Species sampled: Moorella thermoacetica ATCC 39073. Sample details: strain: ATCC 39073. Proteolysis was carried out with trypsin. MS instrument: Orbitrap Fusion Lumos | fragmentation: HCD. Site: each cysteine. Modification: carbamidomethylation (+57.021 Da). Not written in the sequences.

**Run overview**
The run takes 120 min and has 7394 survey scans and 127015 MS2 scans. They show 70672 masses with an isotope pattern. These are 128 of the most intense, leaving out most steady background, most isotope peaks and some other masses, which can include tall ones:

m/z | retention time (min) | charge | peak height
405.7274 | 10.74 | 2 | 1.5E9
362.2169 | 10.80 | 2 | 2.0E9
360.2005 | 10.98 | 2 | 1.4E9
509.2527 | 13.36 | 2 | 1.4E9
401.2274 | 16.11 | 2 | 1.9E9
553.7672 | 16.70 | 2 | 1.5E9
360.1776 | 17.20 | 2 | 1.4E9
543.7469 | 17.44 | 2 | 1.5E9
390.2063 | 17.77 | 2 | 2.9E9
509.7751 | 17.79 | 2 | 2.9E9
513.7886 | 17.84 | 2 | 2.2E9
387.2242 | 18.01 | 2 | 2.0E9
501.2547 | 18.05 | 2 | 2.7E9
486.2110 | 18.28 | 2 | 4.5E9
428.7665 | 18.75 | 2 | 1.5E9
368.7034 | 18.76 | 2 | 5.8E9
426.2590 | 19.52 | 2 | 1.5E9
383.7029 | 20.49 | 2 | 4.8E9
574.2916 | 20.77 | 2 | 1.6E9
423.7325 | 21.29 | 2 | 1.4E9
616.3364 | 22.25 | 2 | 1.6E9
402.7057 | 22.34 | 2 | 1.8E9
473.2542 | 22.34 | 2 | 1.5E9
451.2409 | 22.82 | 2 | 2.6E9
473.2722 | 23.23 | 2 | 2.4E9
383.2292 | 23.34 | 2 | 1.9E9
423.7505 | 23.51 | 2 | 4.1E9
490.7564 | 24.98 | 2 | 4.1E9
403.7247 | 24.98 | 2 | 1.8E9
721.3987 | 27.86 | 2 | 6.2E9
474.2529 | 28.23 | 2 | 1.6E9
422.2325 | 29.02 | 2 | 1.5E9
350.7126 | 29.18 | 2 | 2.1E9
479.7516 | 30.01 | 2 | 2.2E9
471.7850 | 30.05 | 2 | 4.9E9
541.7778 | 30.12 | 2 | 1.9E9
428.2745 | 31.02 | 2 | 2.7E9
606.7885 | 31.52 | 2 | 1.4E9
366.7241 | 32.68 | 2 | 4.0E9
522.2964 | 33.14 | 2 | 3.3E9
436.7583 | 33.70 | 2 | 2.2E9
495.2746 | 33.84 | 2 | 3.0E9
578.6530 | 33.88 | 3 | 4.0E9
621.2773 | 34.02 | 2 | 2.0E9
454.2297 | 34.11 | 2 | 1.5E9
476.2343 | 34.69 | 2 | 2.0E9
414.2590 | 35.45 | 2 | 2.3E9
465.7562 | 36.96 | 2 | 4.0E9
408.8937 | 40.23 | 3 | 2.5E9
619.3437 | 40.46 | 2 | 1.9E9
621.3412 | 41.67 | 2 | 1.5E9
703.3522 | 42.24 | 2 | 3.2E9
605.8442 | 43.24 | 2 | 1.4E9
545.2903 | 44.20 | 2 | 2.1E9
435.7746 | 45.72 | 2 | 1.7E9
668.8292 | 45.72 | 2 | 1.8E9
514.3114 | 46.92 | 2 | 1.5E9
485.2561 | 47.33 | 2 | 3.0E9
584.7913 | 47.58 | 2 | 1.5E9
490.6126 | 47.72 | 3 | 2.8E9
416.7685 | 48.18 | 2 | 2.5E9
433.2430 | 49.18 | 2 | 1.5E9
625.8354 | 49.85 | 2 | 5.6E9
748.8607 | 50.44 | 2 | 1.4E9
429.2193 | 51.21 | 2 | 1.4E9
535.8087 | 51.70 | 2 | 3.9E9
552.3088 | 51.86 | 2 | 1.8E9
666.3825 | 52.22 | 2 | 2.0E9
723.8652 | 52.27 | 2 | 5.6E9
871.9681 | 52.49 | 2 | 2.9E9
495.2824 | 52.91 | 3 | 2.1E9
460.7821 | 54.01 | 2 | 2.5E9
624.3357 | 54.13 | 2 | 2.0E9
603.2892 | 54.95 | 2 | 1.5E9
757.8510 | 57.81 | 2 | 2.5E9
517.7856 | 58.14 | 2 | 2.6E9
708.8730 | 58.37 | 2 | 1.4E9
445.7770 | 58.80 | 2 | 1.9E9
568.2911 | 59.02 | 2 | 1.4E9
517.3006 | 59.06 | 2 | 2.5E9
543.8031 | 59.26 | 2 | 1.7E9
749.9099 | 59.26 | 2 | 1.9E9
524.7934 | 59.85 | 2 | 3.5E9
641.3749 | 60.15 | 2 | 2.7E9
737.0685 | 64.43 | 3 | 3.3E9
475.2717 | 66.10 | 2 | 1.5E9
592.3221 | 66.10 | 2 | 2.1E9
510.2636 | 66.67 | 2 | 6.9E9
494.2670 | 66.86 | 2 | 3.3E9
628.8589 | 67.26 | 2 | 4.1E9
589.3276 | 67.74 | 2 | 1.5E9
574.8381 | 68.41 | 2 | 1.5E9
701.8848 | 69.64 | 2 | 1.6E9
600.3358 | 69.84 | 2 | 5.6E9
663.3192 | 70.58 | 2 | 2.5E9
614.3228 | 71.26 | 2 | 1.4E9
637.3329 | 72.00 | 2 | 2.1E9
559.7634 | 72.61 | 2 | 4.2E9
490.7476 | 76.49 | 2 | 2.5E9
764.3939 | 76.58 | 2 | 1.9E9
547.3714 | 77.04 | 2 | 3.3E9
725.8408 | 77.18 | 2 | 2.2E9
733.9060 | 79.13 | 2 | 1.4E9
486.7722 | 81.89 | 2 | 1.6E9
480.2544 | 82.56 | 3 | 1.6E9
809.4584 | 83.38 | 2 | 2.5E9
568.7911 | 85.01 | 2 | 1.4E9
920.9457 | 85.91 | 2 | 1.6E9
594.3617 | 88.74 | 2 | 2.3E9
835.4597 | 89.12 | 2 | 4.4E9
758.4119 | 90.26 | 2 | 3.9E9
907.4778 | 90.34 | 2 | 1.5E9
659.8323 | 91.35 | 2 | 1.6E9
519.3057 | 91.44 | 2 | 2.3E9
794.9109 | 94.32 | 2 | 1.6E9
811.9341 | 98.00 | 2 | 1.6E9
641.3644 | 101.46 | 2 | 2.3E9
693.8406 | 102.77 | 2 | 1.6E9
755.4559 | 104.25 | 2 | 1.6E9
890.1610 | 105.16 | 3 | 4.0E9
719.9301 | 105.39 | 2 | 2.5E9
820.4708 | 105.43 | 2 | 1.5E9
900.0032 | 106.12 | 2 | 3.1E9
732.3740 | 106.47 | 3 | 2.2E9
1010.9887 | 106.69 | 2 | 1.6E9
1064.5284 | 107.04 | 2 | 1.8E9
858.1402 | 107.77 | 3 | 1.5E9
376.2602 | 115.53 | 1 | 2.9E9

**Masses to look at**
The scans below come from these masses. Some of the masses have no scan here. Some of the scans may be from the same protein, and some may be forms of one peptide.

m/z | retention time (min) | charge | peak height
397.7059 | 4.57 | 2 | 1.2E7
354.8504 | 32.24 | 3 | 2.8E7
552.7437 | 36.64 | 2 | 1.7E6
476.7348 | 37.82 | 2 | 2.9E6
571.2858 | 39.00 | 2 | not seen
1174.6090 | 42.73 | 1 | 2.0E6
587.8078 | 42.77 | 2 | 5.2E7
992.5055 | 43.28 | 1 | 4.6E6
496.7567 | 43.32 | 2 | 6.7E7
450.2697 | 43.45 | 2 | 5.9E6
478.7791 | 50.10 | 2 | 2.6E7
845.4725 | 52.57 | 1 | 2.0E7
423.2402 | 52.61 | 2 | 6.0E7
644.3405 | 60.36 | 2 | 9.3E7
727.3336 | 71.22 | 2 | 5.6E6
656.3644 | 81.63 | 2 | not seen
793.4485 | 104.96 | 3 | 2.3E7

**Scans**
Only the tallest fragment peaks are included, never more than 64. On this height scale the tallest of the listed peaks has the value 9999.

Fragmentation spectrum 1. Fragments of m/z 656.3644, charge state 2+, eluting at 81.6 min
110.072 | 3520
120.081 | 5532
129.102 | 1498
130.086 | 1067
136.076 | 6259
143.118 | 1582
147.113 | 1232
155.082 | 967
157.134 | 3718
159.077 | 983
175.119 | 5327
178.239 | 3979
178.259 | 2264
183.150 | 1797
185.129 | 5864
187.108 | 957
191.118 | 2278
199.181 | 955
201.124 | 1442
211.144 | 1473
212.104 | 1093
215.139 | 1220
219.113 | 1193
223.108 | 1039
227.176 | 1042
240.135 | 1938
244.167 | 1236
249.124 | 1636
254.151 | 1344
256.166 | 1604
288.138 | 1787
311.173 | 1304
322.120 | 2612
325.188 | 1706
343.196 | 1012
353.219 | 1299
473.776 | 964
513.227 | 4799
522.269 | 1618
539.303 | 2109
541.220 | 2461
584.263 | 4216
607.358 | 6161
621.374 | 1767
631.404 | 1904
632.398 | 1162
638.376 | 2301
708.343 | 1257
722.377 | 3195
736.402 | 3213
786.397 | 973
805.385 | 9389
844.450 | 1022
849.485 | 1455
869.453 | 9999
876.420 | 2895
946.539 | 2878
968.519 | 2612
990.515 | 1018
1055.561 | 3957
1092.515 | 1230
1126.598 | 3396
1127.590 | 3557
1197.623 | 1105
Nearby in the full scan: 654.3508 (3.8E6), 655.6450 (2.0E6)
Possible identities:
1. LAASVFDGYIVR picked at isotope +1	99%
From: Putative ATP-dependent Lon protease (Moth_2236, Q2RGB6)
Fragment matches:
175.119  y1
607.358  y5
722.377  y6
869.453  y7
968.519  y8
1055.561  y9
1126.598  y10
1197.623  y11
185.129  b2
256.166  b3
343.196  b4
325.188  b4-H2O
157.134  a2
120.081  imm F
136.076  imm Y

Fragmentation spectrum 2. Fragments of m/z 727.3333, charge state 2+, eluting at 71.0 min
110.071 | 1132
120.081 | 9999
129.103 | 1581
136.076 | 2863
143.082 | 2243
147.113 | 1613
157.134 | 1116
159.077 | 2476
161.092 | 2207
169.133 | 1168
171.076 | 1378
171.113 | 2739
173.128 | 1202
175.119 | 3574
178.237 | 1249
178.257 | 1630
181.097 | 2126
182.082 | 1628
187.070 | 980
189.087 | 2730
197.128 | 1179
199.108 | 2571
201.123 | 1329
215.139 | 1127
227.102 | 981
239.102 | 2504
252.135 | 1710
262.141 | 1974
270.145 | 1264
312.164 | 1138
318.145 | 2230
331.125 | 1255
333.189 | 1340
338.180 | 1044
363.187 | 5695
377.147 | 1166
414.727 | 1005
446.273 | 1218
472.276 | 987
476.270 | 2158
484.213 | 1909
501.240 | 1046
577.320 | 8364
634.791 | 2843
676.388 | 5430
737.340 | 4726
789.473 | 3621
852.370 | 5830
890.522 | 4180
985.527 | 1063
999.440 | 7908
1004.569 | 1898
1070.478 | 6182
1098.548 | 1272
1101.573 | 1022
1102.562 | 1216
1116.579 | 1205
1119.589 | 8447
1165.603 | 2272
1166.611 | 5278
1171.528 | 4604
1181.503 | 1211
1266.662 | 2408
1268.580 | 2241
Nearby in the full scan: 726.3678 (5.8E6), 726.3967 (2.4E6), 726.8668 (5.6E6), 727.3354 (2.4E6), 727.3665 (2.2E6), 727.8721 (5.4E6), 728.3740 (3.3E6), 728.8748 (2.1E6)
Possible identities:
1. GGAPTAFDCMLASR	99%
From: ATP-dependent 6-phosphofructokinase (pfkA, Q2RHC1)
Fragment matches:
175.119  y1
333.189  y3
446.273  y4
577.320  y5
737.340  y6
852.370  y7
999.440  y8
1070.478  y9
1171.528  y10
1268.580  y11
634.791  y11++
252.135  internal-APT-H2O
270.145  internal-APT
120.081  imm F

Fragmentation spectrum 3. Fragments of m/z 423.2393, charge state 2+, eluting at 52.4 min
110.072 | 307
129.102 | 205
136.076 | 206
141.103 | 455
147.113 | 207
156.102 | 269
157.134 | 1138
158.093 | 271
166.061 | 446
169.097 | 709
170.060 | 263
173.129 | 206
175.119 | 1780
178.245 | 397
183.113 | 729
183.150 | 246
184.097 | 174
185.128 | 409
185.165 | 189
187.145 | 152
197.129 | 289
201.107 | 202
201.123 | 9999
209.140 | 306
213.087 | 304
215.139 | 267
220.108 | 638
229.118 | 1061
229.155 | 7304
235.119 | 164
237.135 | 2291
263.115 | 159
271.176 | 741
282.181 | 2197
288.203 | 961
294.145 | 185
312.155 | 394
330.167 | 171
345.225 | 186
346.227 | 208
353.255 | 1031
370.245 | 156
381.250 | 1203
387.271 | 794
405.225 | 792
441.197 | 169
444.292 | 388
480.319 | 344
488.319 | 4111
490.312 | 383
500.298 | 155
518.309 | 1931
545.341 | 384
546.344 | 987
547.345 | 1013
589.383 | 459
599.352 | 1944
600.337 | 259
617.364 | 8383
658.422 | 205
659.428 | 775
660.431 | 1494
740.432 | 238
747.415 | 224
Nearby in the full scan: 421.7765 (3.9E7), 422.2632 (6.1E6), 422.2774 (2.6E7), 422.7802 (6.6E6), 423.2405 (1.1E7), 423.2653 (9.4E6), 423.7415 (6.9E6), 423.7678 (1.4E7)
Possible identities:
1. DLETVLR	99%
From: ATP-dependent 6-phosphofructokinase (pfkA, Q2RHC1)
Fragment matches:
175.119  y1
288.203  y2
387.271  y3
488.319  y4
617.364  y5
229.118  b2
158.093  y1-NH3
271.176  y2-NH3
370.245  y3-NH3
599.352  y5-H2O
600.337  y5-NH3
441.197  b4-H2O
201.123  a2
330.167  a3
Looks chimeric with: AIITVLGR (2+), giving b2 185.128, y3 345.225, y4 444.292, y5 545.341, y6 658.422

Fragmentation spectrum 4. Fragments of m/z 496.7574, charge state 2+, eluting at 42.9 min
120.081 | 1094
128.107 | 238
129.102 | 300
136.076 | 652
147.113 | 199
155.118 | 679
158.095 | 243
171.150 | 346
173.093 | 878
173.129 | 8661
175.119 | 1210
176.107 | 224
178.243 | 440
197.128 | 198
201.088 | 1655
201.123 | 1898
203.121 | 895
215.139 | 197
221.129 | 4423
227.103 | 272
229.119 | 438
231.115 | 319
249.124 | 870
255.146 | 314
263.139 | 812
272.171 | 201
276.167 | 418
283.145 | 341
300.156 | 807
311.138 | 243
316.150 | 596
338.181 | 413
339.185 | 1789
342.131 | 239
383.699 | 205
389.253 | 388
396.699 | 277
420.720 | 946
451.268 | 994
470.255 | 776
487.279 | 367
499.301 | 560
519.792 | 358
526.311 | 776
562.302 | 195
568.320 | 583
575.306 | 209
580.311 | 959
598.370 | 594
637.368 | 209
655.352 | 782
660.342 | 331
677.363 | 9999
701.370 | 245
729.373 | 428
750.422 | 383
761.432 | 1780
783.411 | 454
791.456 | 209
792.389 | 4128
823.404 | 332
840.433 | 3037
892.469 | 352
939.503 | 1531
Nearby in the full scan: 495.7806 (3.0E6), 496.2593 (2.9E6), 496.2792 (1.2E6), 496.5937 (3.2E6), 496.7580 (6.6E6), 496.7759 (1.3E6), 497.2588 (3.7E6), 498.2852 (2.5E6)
Possible identities:
1. SIDPELYR	99%
From: ATP-dependent 6-phosphofructokinase (pfkA, Q2RHC1)
Fragment matches:
175.119  y1
338.181  y2
451.268  y3
580.311  y4
677.363  y5
339.185  y5++
792.389  y6
396.699  y6++
201.123  b2
316.150  b3
158.095  y1-NH3
562.302  y4-H2O
660.342  y5-NH3
173.129  a2
227.103  internal-PE
229.119  internal-ID
342.131  internal-DPE
136.076  imm Y
Looks chimeric with: TFAEVVGQEHITR (3+), giving b2 249.124, y2 276.167, y3 389.253, y4 526.311, y5 655.352, y6 783.411, y7 840.433, y8 939.503

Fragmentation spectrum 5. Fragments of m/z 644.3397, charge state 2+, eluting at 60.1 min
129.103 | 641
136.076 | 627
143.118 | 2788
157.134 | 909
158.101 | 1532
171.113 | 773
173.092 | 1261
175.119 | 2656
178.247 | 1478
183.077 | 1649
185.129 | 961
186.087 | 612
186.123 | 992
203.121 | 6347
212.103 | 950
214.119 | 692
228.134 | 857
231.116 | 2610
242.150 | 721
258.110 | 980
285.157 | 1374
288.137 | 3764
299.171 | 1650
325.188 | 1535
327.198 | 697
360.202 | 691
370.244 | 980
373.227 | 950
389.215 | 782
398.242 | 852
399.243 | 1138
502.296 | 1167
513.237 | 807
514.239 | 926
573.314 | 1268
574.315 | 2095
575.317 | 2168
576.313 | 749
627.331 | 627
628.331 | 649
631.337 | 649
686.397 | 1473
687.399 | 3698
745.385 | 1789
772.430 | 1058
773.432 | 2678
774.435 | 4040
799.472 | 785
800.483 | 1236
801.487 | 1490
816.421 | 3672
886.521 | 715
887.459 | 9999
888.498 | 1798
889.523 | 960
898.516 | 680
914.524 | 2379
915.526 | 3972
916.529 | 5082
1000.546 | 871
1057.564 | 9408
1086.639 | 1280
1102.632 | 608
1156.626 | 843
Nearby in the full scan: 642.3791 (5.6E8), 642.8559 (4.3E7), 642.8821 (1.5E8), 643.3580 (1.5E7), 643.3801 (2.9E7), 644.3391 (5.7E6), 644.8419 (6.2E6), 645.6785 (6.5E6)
Possible identities:
1. MVGIAANELVDR	99%
From: ATP-dependent 6-phosphofructokinase (pfkA, Q2RHC1)
Fragment matches:
175.119  y1
389.215  y3
502.296  y4
631.337  y5
745.385  y6
816.421  y7
887.459  y8
1000.546  y9
1057.564  y10
1156.626  y11
231.116  b2
288.137  b3
203.121  a2
242.150  internal-GIA

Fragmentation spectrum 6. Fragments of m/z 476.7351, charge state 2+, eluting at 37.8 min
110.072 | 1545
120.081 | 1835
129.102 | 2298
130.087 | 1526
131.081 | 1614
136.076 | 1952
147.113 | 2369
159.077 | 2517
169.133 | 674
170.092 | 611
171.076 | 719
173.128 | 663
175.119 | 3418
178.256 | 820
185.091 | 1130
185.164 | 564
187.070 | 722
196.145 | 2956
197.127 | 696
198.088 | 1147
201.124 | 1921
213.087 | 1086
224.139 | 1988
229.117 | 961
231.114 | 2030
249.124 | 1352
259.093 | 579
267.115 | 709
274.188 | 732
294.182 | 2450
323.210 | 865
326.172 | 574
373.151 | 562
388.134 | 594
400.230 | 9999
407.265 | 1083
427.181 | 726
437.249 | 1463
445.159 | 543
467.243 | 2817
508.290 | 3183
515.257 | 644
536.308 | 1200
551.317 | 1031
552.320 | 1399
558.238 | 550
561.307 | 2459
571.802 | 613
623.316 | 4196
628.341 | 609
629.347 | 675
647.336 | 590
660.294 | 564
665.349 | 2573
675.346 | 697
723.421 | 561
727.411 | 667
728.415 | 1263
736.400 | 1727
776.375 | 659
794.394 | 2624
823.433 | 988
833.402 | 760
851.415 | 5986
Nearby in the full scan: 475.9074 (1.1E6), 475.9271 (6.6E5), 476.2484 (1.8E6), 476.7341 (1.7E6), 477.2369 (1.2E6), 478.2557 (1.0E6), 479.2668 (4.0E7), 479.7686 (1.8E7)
Possible identities:
1. TGEEELFK	99%
From: Putative ATP-dependent Lon protease (Moth_2236, Q2RGB6)
Fragment matches:
147.113  y1
294.182  y2
407.265  y3
536.308  y4
665.349  y5
794.394  y6
851.415  y7
159.077  b2
129.102  y1-H2O
130.087  y1-NH3
647.336  y5-H2O
833.402  y7-H2O
131.081  a2
388.134  internal-EEE
445.159  internal-GEEE
120.081  imm F
Looks chimeric with: QSLDAYVR (2+), giving y1 175.119, y2 274.188, y3 437.249, y4 508.290, y5 623.316, y6 736.400, y7 823.433

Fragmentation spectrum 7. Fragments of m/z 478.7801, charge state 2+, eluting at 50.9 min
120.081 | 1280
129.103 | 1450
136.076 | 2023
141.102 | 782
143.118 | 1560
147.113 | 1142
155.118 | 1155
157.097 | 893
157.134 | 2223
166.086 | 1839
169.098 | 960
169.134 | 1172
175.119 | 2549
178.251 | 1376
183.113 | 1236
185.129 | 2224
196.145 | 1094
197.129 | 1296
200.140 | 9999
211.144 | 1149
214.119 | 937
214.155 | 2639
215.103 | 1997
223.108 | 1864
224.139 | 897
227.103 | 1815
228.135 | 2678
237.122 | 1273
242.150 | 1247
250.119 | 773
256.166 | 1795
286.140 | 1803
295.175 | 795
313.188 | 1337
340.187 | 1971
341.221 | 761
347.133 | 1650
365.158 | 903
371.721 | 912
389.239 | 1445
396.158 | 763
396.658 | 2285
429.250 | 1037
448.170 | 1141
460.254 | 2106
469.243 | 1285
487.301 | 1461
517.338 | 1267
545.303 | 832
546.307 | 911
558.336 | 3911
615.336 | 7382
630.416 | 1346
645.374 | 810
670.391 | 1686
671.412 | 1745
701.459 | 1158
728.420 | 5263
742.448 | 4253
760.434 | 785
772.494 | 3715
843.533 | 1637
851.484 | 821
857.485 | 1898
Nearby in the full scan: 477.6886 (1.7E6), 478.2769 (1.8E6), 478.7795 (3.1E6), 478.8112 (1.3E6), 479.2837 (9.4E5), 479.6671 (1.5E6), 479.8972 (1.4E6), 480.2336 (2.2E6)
Possible identities:
1. VDALAALQR	99%
From: Putative ATP-dependent Lon protease (Moth_2236, Q2RGB6)
Fragment matches:
175.119  y1
487.301  y4
558.336  y5
857.485  y8
429.250  y8++
215.103  b2
286.140  b3
Looks chimeric with: LAAALGLTVK (2+), giving y1 147.113, b2 185.129, b3 256.166, y5 517.338, y6 630.416, y7 701.459, y8 772.494, y9 843.533

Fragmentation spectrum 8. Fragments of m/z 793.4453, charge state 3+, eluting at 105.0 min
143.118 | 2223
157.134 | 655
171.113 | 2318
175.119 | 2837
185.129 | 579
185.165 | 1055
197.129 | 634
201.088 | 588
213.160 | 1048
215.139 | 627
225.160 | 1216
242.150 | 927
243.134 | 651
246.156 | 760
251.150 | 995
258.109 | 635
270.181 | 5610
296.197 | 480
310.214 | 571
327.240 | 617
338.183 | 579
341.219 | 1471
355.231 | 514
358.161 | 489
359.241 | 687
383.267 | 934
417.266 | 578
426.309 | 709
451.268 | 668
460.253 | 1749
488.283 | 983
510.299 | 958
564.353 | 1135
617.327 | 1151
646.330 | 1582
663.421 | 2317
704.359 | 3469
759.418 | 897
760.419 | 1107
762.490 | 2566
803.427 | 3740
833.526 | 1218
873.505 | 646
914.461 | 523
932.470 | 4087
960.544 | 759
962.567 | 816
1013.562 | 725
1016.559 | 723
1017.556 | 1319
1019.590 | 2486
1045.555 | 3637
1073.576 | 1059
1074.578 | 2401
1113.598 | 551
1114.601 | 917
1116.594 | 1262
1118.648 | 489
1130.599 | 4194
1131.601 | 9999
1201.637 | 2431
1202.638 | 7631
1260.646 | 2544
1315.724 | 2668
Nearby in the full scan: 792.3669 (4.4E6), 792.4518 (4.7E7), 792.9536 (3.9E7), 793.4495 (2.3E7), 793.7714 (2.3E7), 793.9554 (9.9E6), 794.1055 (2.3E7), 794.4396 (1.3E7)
Possible identities:
1. LHSIIVVAEGVGSALEVSEEIAR	90%
From: ATP-dependent 6-phosphofructokinase (pfkA, Q2RHC1)
Fragment matches:
175.119  y1
246.156  y2
359.241  y3
488.283  y4
617.327  y5
704.359  y6
803.427  y7
932.470  y8
1045.555  y9
1116.594  y10
1260.646  y12
251.150  b2
338.183  b3
451.268  b4
564.353  b5
663.421  b6
762.490  b7
833.526  b8
417.266  b8++
962.567  b9
1019.590  b10
510.299  b10++
914.461  y8-H2O
143.118  internal-VA-CO
157.134  internal-AL-CO
171.113  internal-VA
185.129  internal-AL
185.165  internal-IV-CO
201.088  internal-AE
213.160  internal-IV
215.139  internal-LE-CO
243.134  internal-LE
258.109  internal-AEG
270.181  internal-VVA
383.267  internal-IVVA

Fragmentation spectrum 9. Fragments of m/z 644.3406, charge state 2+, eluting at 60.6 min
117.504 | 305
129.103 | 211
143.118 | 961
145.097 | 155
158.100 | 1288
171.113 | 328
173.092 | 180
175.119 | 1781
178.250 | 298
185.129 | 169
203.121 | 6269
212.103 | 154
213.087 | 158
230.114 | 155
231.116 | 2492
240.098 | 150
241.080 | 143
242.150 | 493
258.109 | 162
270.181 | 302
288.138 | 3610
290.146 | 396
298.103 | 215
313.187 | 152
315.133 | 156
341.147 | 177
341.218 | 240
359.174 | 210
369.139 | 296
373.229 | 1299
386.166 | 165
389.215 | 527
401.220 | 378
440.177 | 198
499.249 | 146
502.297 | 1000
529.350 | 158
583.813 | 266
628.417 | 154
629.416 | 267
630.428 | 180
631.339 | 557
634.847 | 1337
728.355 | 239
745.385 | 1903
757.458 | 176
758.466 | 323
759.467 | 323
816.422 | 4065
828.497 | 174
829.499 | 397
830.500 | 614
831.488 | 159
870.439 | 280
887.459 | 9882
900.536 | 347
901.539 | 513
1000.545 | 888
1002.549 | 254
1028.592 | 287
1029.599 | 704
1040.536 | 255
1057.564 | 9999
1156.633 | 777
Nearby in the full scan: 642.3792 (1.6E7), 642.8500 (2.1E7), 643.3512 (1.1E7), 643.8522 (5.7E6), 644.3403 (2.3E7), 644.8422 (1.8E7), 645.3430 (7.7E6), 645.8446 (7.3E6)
Same precursor as scan 5. The peaks in common include scan 5's y4, y5, y6, y7, y8, y9, y10 and y11.
Possible identities:
1. MVGIAANELVDR	99%
From: ATP-dependent 6-phosphofructokinase (pfkA, Q2RHC1)
Fragment matches:
175.119  y1
290.146  y2
389.215  y3
502.297  y4
631.339  y5
745.385  y6
816.422  y7
887.459  y8
1000.545  y9
1057.564  y10
1156.633  y11
231.116  b2
288.138  b3
401.220  b4
728.355  y6-NH3
870.439  y8-NH3
1040.536  y10-NH3
203.121  a2
373.229  a4
143.118  internal-GI-CO
171.113  internal-GI
185.129  internal-IA
242.150  internal-GIA
270.181  internal-VGI
313.187  internal-GIAA
341.218  internal-VGIA
Looks chimeric with: QEGAAAEVVAAIR (2+), giving b2 258.109, b3 315.133, b4 386.166, y5 529.350, y6 628.417, y7 757.458, y8 828.497

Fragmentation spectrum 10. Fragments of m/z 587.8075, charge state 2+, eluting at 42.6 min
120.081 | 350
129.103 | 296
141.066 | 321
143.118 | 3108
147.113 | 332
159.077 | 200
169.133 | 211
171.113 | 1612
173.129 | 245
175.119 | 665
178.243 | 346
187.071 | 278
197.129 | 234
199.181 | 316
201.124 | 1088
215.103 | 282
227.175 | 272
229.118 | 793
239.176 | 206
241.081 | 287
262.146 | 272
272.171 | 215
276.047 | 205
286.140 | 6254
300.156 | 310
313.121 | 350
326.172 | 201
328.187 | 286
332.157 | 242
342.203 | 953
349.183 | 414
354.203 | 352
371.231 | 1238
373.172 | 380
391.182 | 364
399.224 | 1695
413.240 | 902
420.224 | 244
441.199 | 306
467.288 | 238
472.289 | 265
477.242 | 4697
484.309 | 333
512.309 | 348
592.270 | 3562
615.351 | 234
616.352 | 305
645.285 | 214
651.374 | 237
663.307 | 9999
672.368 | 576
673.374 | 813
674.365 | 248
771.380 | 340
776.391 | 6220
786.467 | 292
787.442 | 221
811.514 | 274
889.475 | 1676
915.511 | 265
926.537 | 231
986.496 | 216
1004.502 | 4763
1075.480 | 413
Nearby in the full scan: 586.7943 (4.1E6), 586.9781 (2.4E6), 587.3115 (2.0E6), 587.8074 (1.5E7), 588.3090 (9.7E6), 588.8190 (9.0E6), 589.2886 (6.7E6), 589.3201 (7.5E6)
Possible identities:
1. AVDLLADGASSR	99%
From: ATP-dependent 6-phosphofructokinase (pfkA, Q2RHC1)
Fragment matches:
175.119  y1
349.183  y3
420.224  y4
477.242  y5
592.270  y6
663.307  y7
332.157  y7++
776.391  y8
889.475  y9
1004.502  y10
171.113  b2
286.140  b3
399.224  b4
512.309  b5
986.496  y10-H2O
143.118  a2
371.231  a4
141.066  internal-AS-H2O
159.077  internal-AS
187.071  internal-AD
199.181  internal-LL-CO
201.124  internal-DL-CO
215.103  internal-VD
227.175  internal-LL
229.118  internal-DL
300.156  internal-LAD
328.187  internal-VDL
342.203  internal-DLL
413.240  internal-DLLA

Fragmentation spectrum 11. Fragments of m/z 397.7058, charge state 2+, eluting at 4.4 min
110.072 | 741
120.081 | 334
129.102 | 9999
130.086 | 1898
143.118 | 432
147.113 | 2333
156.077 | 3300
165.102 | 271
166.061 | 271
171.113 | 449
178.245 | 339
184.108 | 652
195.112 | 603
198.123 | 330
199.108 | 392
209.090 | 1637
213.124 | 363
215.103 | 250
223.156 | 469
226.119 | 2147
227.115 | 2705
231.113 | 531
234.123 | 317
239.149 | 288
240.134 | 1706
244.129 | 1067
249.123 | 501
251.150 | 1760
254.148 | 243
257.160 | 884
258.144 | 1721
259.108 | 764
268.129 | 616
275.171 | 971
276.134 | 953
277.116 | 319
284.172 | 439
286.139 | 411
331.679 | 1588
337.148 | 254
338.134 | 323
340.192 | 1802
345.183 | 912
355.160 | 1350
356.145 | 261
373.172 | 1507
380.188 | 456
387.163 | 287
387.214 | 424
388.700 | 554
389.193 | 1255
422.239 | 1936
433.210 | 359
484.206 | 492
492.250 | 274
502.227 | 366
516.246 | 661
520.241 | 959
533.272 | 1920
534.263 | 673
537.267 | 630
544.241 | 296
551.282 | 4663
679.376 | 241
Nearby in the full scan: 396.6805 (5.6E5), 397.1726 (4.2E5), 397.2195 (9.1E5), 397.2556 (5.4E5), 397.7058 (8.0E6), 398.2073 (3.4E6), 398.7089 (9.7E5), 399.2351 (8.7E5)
Possible identities:
1. GISFDQK	85%
2. something unlisted	15%
From: Putative ATP-dependent Lon protease (Moth_2236, Q2RGB6)
Fragment matches:
147.113  y1
275.171  y2
537.267  y4
171.113  b2
258.144  b3
520.241  b5
129.102  y1-H2O
130.086  y1-NH3
257.160  y2-H2O
373.172  y3-NH3
240.134  b3-H2O
502.227  b5-H2O
143.118  a2
388.700  precursor-H2O++
389.193  precursor-NH3++
120.081  imm F

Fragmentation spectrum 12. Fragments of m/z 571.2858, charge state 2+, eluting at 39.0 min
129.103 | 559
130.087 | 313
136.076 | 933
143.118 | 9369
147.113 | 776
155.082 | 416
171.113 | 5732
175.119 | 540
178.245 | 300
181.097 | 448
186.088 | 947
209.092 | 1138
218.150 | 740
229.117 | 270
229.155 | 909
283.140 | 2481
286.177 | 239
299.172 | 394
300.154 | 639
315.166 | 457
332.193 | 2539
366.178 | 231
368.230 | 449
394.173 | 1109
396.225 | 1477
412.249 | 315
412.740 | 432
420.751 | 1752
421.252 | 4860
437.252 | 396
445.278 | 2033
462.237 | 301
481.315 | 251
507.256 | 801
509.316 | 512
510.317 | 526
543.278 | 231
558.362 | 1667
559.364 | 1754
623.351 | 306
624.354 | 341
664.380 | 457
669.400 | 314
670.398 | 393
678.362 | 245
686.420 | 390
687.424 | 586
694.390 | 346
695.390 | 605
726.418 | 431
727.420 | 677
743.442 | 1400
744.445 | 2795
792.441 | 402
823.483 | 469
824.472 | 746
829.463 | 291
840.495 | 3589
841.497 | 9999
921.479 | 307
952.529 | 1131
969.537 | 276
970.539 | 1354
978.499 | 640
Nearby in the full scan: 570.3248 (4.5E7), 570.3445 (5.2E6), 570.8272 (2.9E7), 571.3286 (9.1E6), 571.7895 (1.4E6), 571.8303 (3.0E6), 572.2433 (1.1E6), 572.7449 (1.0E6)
Possible identities:
1. YGEQNLYVR	90%
From: Putative ATP-dependent Lon protease (Moth_2236, Q2RGB6)
Fragment matches:
175.119  y1
437.252  y3
664.380  y5
792.441  y6
921.479  y7
978.499  y8
136.076  imm Y
Looks chimeric with: AVEPGQLINAK (2+), giving y1 147.113, b2 171.113, y2 218.150, b3 300.154, y3 332.193, y4 445.278, y5 558.362, y6 686.420, y7 743.442, y8 840.495, y9 969.537

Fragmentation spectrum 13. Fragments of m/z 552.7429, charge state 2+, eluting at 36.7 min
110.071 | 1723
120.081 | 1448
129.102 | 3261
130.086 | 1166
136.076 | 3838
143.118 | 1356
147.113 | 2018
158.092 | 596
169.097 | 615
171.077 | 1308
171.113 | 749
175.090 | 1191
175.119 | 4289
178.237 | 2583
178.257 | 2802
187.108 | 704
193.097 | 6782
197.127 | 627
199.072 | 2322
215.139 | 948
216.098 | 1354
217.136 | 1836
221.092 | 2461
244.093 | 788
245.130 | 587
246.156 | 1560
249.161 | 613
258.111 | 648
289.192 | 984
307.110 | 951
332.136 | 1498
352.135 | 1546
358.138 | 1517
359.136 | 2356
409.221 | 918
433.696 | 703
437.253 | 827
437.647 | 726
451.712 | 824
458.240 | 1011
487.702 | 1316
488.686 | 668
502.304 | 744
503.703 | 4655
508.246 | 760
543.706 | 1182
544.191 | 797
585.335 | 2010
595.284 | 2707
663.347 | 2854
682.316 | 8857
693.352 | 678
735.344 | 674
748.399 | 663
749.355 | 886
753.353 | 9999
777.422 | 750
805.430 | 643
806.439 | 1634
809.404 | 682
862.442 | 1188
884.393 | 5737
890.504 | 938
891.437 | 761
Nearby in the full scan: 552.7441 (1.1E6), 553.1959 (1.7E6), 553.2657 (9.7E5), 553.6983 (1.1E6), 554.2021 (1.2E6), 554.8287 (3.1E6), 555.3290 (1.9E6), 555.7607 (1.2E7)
Possible identities:
1. GYMASGEFSR	99%
From: Putative ATP-dependent Lon protease (Moth_2236, Q2RGB6)
Fragment matches:
175.119  y1
409.221  y3
595.284  y5
682.316  y6
753.353  y7
884.393  y8
221.092  b2
352.135  b3
158.092  y1-NH3
735.344  y7-H2O
433.696  y8-H2O++
193.097  a2
216.098  internal-ASG
120.081  imm F
136.076  imm Y
Looks chimeric with: DQNYPELAR (2+), giving b2 244.093, y2 246.156, b3 358.138, y5 585.335, y6 748.399, y7 862.442

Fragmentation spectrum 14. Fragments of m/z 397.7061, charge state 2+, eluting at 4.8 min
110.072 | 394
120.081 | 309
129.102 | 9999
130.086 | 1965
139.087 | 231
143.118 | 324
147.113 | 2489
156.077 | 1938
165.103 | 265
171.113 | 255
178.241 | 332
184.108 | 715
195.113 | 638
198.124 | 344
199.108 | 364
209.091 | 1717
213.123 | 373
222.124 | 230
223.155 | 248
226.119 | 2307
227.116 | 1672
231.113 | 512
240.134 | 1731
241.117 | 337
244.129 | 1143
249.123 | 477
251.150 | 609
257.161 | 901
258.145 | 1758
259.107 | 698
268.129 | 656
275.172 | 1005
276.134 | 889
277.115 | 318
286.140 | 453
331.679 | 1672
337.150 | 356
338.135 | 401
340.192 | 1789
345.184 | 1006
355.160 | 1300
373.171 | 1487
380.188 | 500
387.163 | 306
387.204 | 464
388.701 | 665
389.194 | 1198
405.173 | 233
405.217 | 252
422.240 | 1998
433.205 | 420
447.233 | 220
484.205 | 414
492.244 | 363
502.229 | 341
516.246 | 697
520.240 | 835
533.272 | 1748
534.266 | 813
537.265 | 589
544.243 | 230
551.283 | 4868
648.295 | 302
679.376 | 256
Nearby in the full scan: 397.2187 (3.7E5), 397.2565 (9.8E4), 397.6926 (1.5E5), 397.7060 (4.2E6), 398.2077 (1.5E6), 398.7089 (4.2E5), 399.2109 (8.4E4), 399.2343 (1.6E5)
The same precursor as scan 11 and at about the same time. Shared peaks include that scan's b2, b3, b5, y1, y2 and y4.
Possible identities:
1. GISFDQK	90%
From: Putative ATP-dependent Lon protease (Moth_2236, Q2RGB6)
Fragment matches:
147.113  y1
275.172  y2
537.265  y4
171.113  b2
258.145  b3
405.217  b4
520.240  b5
648.295  b6
129.102  y1-H2O
130.086  y1-NH3
257.161  y2-H2O
373.171  y3-NH3
240.134  b3-H2O
387.204  b4-H2O
502.229  b5-H2O
143.118  a2
492.244  a5
388.701  precursor-H2O++
389.194  precursor-NH3++
120.081  imm F

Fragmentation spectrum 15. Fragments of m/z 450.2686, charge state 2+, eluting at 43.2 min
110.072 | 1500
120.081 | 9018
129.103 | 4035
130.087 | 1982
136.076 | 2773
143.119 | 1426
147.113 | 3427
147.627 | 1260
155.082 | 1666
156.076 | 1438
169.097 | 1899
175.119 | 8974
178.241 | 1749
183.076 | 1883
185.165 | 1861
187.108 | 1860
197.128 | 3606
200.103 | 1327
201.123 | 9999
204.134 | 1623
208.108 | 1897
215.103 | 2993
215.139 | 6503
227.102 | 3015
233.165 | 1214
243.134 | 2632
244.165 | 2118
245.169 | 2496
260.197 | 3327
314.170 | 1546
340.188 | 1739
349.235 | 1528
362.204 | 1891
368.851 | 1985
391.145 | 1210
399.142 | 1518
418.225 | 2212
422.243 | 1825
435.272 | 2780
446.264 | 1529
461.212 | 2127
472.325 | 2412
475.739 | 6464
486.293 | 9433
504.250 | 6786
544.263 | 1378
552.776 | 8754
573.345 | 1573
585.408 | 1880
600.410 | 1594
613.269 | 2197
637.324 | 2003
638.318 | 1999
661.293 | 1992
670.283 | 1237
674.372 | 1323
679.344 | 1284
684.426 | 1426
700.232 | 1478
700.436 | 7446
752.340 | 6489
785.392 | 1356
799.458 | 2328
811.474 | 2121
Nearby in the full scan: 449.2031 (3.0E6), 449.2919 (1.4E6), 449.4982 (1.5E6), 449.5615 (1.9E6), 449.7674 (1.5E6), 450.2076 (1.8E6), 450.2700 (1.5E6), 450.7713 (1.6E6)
Possible identities:
1. AQDIALLR	85%
2. VDVVPEIK picked at isotope +1	5%
From: Putative ATP-dependent Lon protease (Moth_2236, Q2RGB6)
Fragment matches, taking the likeliest candidate:
175.119  y1
472.325  y4
585.408  y5
700.436  y6
200.103  b2
811.474  y7-NH3
183.076  b2-NH3

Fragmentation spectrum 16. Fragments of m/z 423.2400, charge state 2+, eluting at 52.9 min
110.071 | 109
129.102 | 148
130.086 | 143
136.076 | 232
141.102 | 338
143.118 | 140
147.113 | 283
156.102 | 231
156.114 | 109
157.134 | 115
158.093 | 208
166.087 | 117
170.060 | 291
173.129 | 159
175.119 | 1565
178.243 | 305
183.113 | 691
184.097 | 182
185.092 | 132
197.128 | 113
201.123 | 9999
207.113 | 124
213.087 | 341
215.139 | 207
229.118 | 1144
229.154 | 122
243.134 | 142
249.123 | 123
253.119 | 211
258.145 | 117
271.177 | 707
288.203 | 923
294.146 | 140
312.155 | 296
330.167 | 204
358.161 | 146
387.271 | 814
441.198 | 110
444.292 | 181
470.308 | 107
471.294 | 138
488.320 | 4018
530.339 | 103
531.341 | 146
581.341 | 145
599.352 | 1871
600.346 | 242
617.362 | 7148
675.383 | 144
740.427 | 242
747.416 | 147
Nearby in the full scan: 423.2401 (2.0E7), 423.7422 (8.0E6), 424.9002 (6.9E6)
The same precursor as scan 3 and at about the same time. Shared peaks include that scan's b2, y1, y2, y3, y4 and y5.
Possible identities:
1. DLETVLR	99%
From: ATP-dependent 6-phosphofructokinase (pfkA, Q2RHC1)
Fragment matches:
175.119  y1
288.203  y2
387.271  y3
488.320  y4
617.362  y5
229.118  b2
358.161  b3
158.093  y1-NH3
271.177  y2-NH3
470.308  y4-H2O
471.294  y4-NH3
599.352  y5-H2O
441.198  b4-H2O
201.123  a2
330.167  a3
215.139  internal-LE-CO
243.134  internal-LE

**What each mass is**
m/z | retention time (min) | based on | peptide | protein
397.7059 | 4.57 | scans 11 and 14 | GISFDQK | Putative ATP-dependent Lon protease (Q2RGB6)
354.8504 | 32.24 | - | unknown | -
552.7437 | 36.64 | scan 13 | GYMASGEFSR | Putative ATP-dependent Lon protease (Q2RGB6)
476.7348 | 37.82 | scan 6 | TGEEELFK | Putative ATP-dependent Lon protease (Q2RGB6)
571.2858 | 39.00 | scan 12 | YGEQNLYVR | Putative ATP-dependent Lon protease (Q2RGB6)
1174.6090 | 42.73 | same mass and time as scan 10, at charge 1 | AVDLLADGASSR | pfkA
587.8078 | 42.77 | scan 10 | AVDLLADGASSR | pfkA
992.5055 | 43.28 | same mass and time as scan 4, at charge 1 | SIDPELYR | pfkA
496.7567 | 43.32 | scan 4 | SIDPELYR | pfkA
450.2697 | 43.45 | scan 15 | AQDIALLR | Putative ATP-dependent Lon protease (Q2RGB6)
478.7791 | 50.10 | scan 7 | VDALAALQR | Putative ATP-dependent Lon protease (Q2RGB6)
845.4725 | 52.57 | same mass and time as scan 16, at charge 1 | DLETVLR | pfkA
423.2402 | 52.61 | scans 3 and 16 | DLETVLR | pfkA
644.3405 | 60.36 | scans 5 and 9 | MVGIAANELVDR | pfkA
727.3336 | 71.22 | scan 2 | GGAPTAFDCMLASR | pfkA
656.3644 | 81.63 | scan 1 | LAASVFDGYIVR picked at isotope +1 | Putative ATP-dependent Lon protease (Q2RGB6)
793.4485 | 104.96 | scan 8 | LHSIIVVAEGVGSALEVSEEIAR | pfkA

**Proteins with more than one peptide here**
- Scans 1, 6, 7, 11, 12, 13, 14 and 15: 7 peptides of Putative ATP-dependent Lon protease (Moth_2236, Q2RGB6). These scans cover residues 9-20, 72-79, 169-177, 206-213, 283-289, 297-306 and 550-558 of its 682 residues.
- Scans 2, 3, 4, 5, 8, 9, 10 and 16: 6 peptides of ATP-dependent 6-phosphofructokinase (pfkA, Q2RHC1). These scans cover residues 214-236, 253-266, 271-301 and 305-312 of its 319 residues.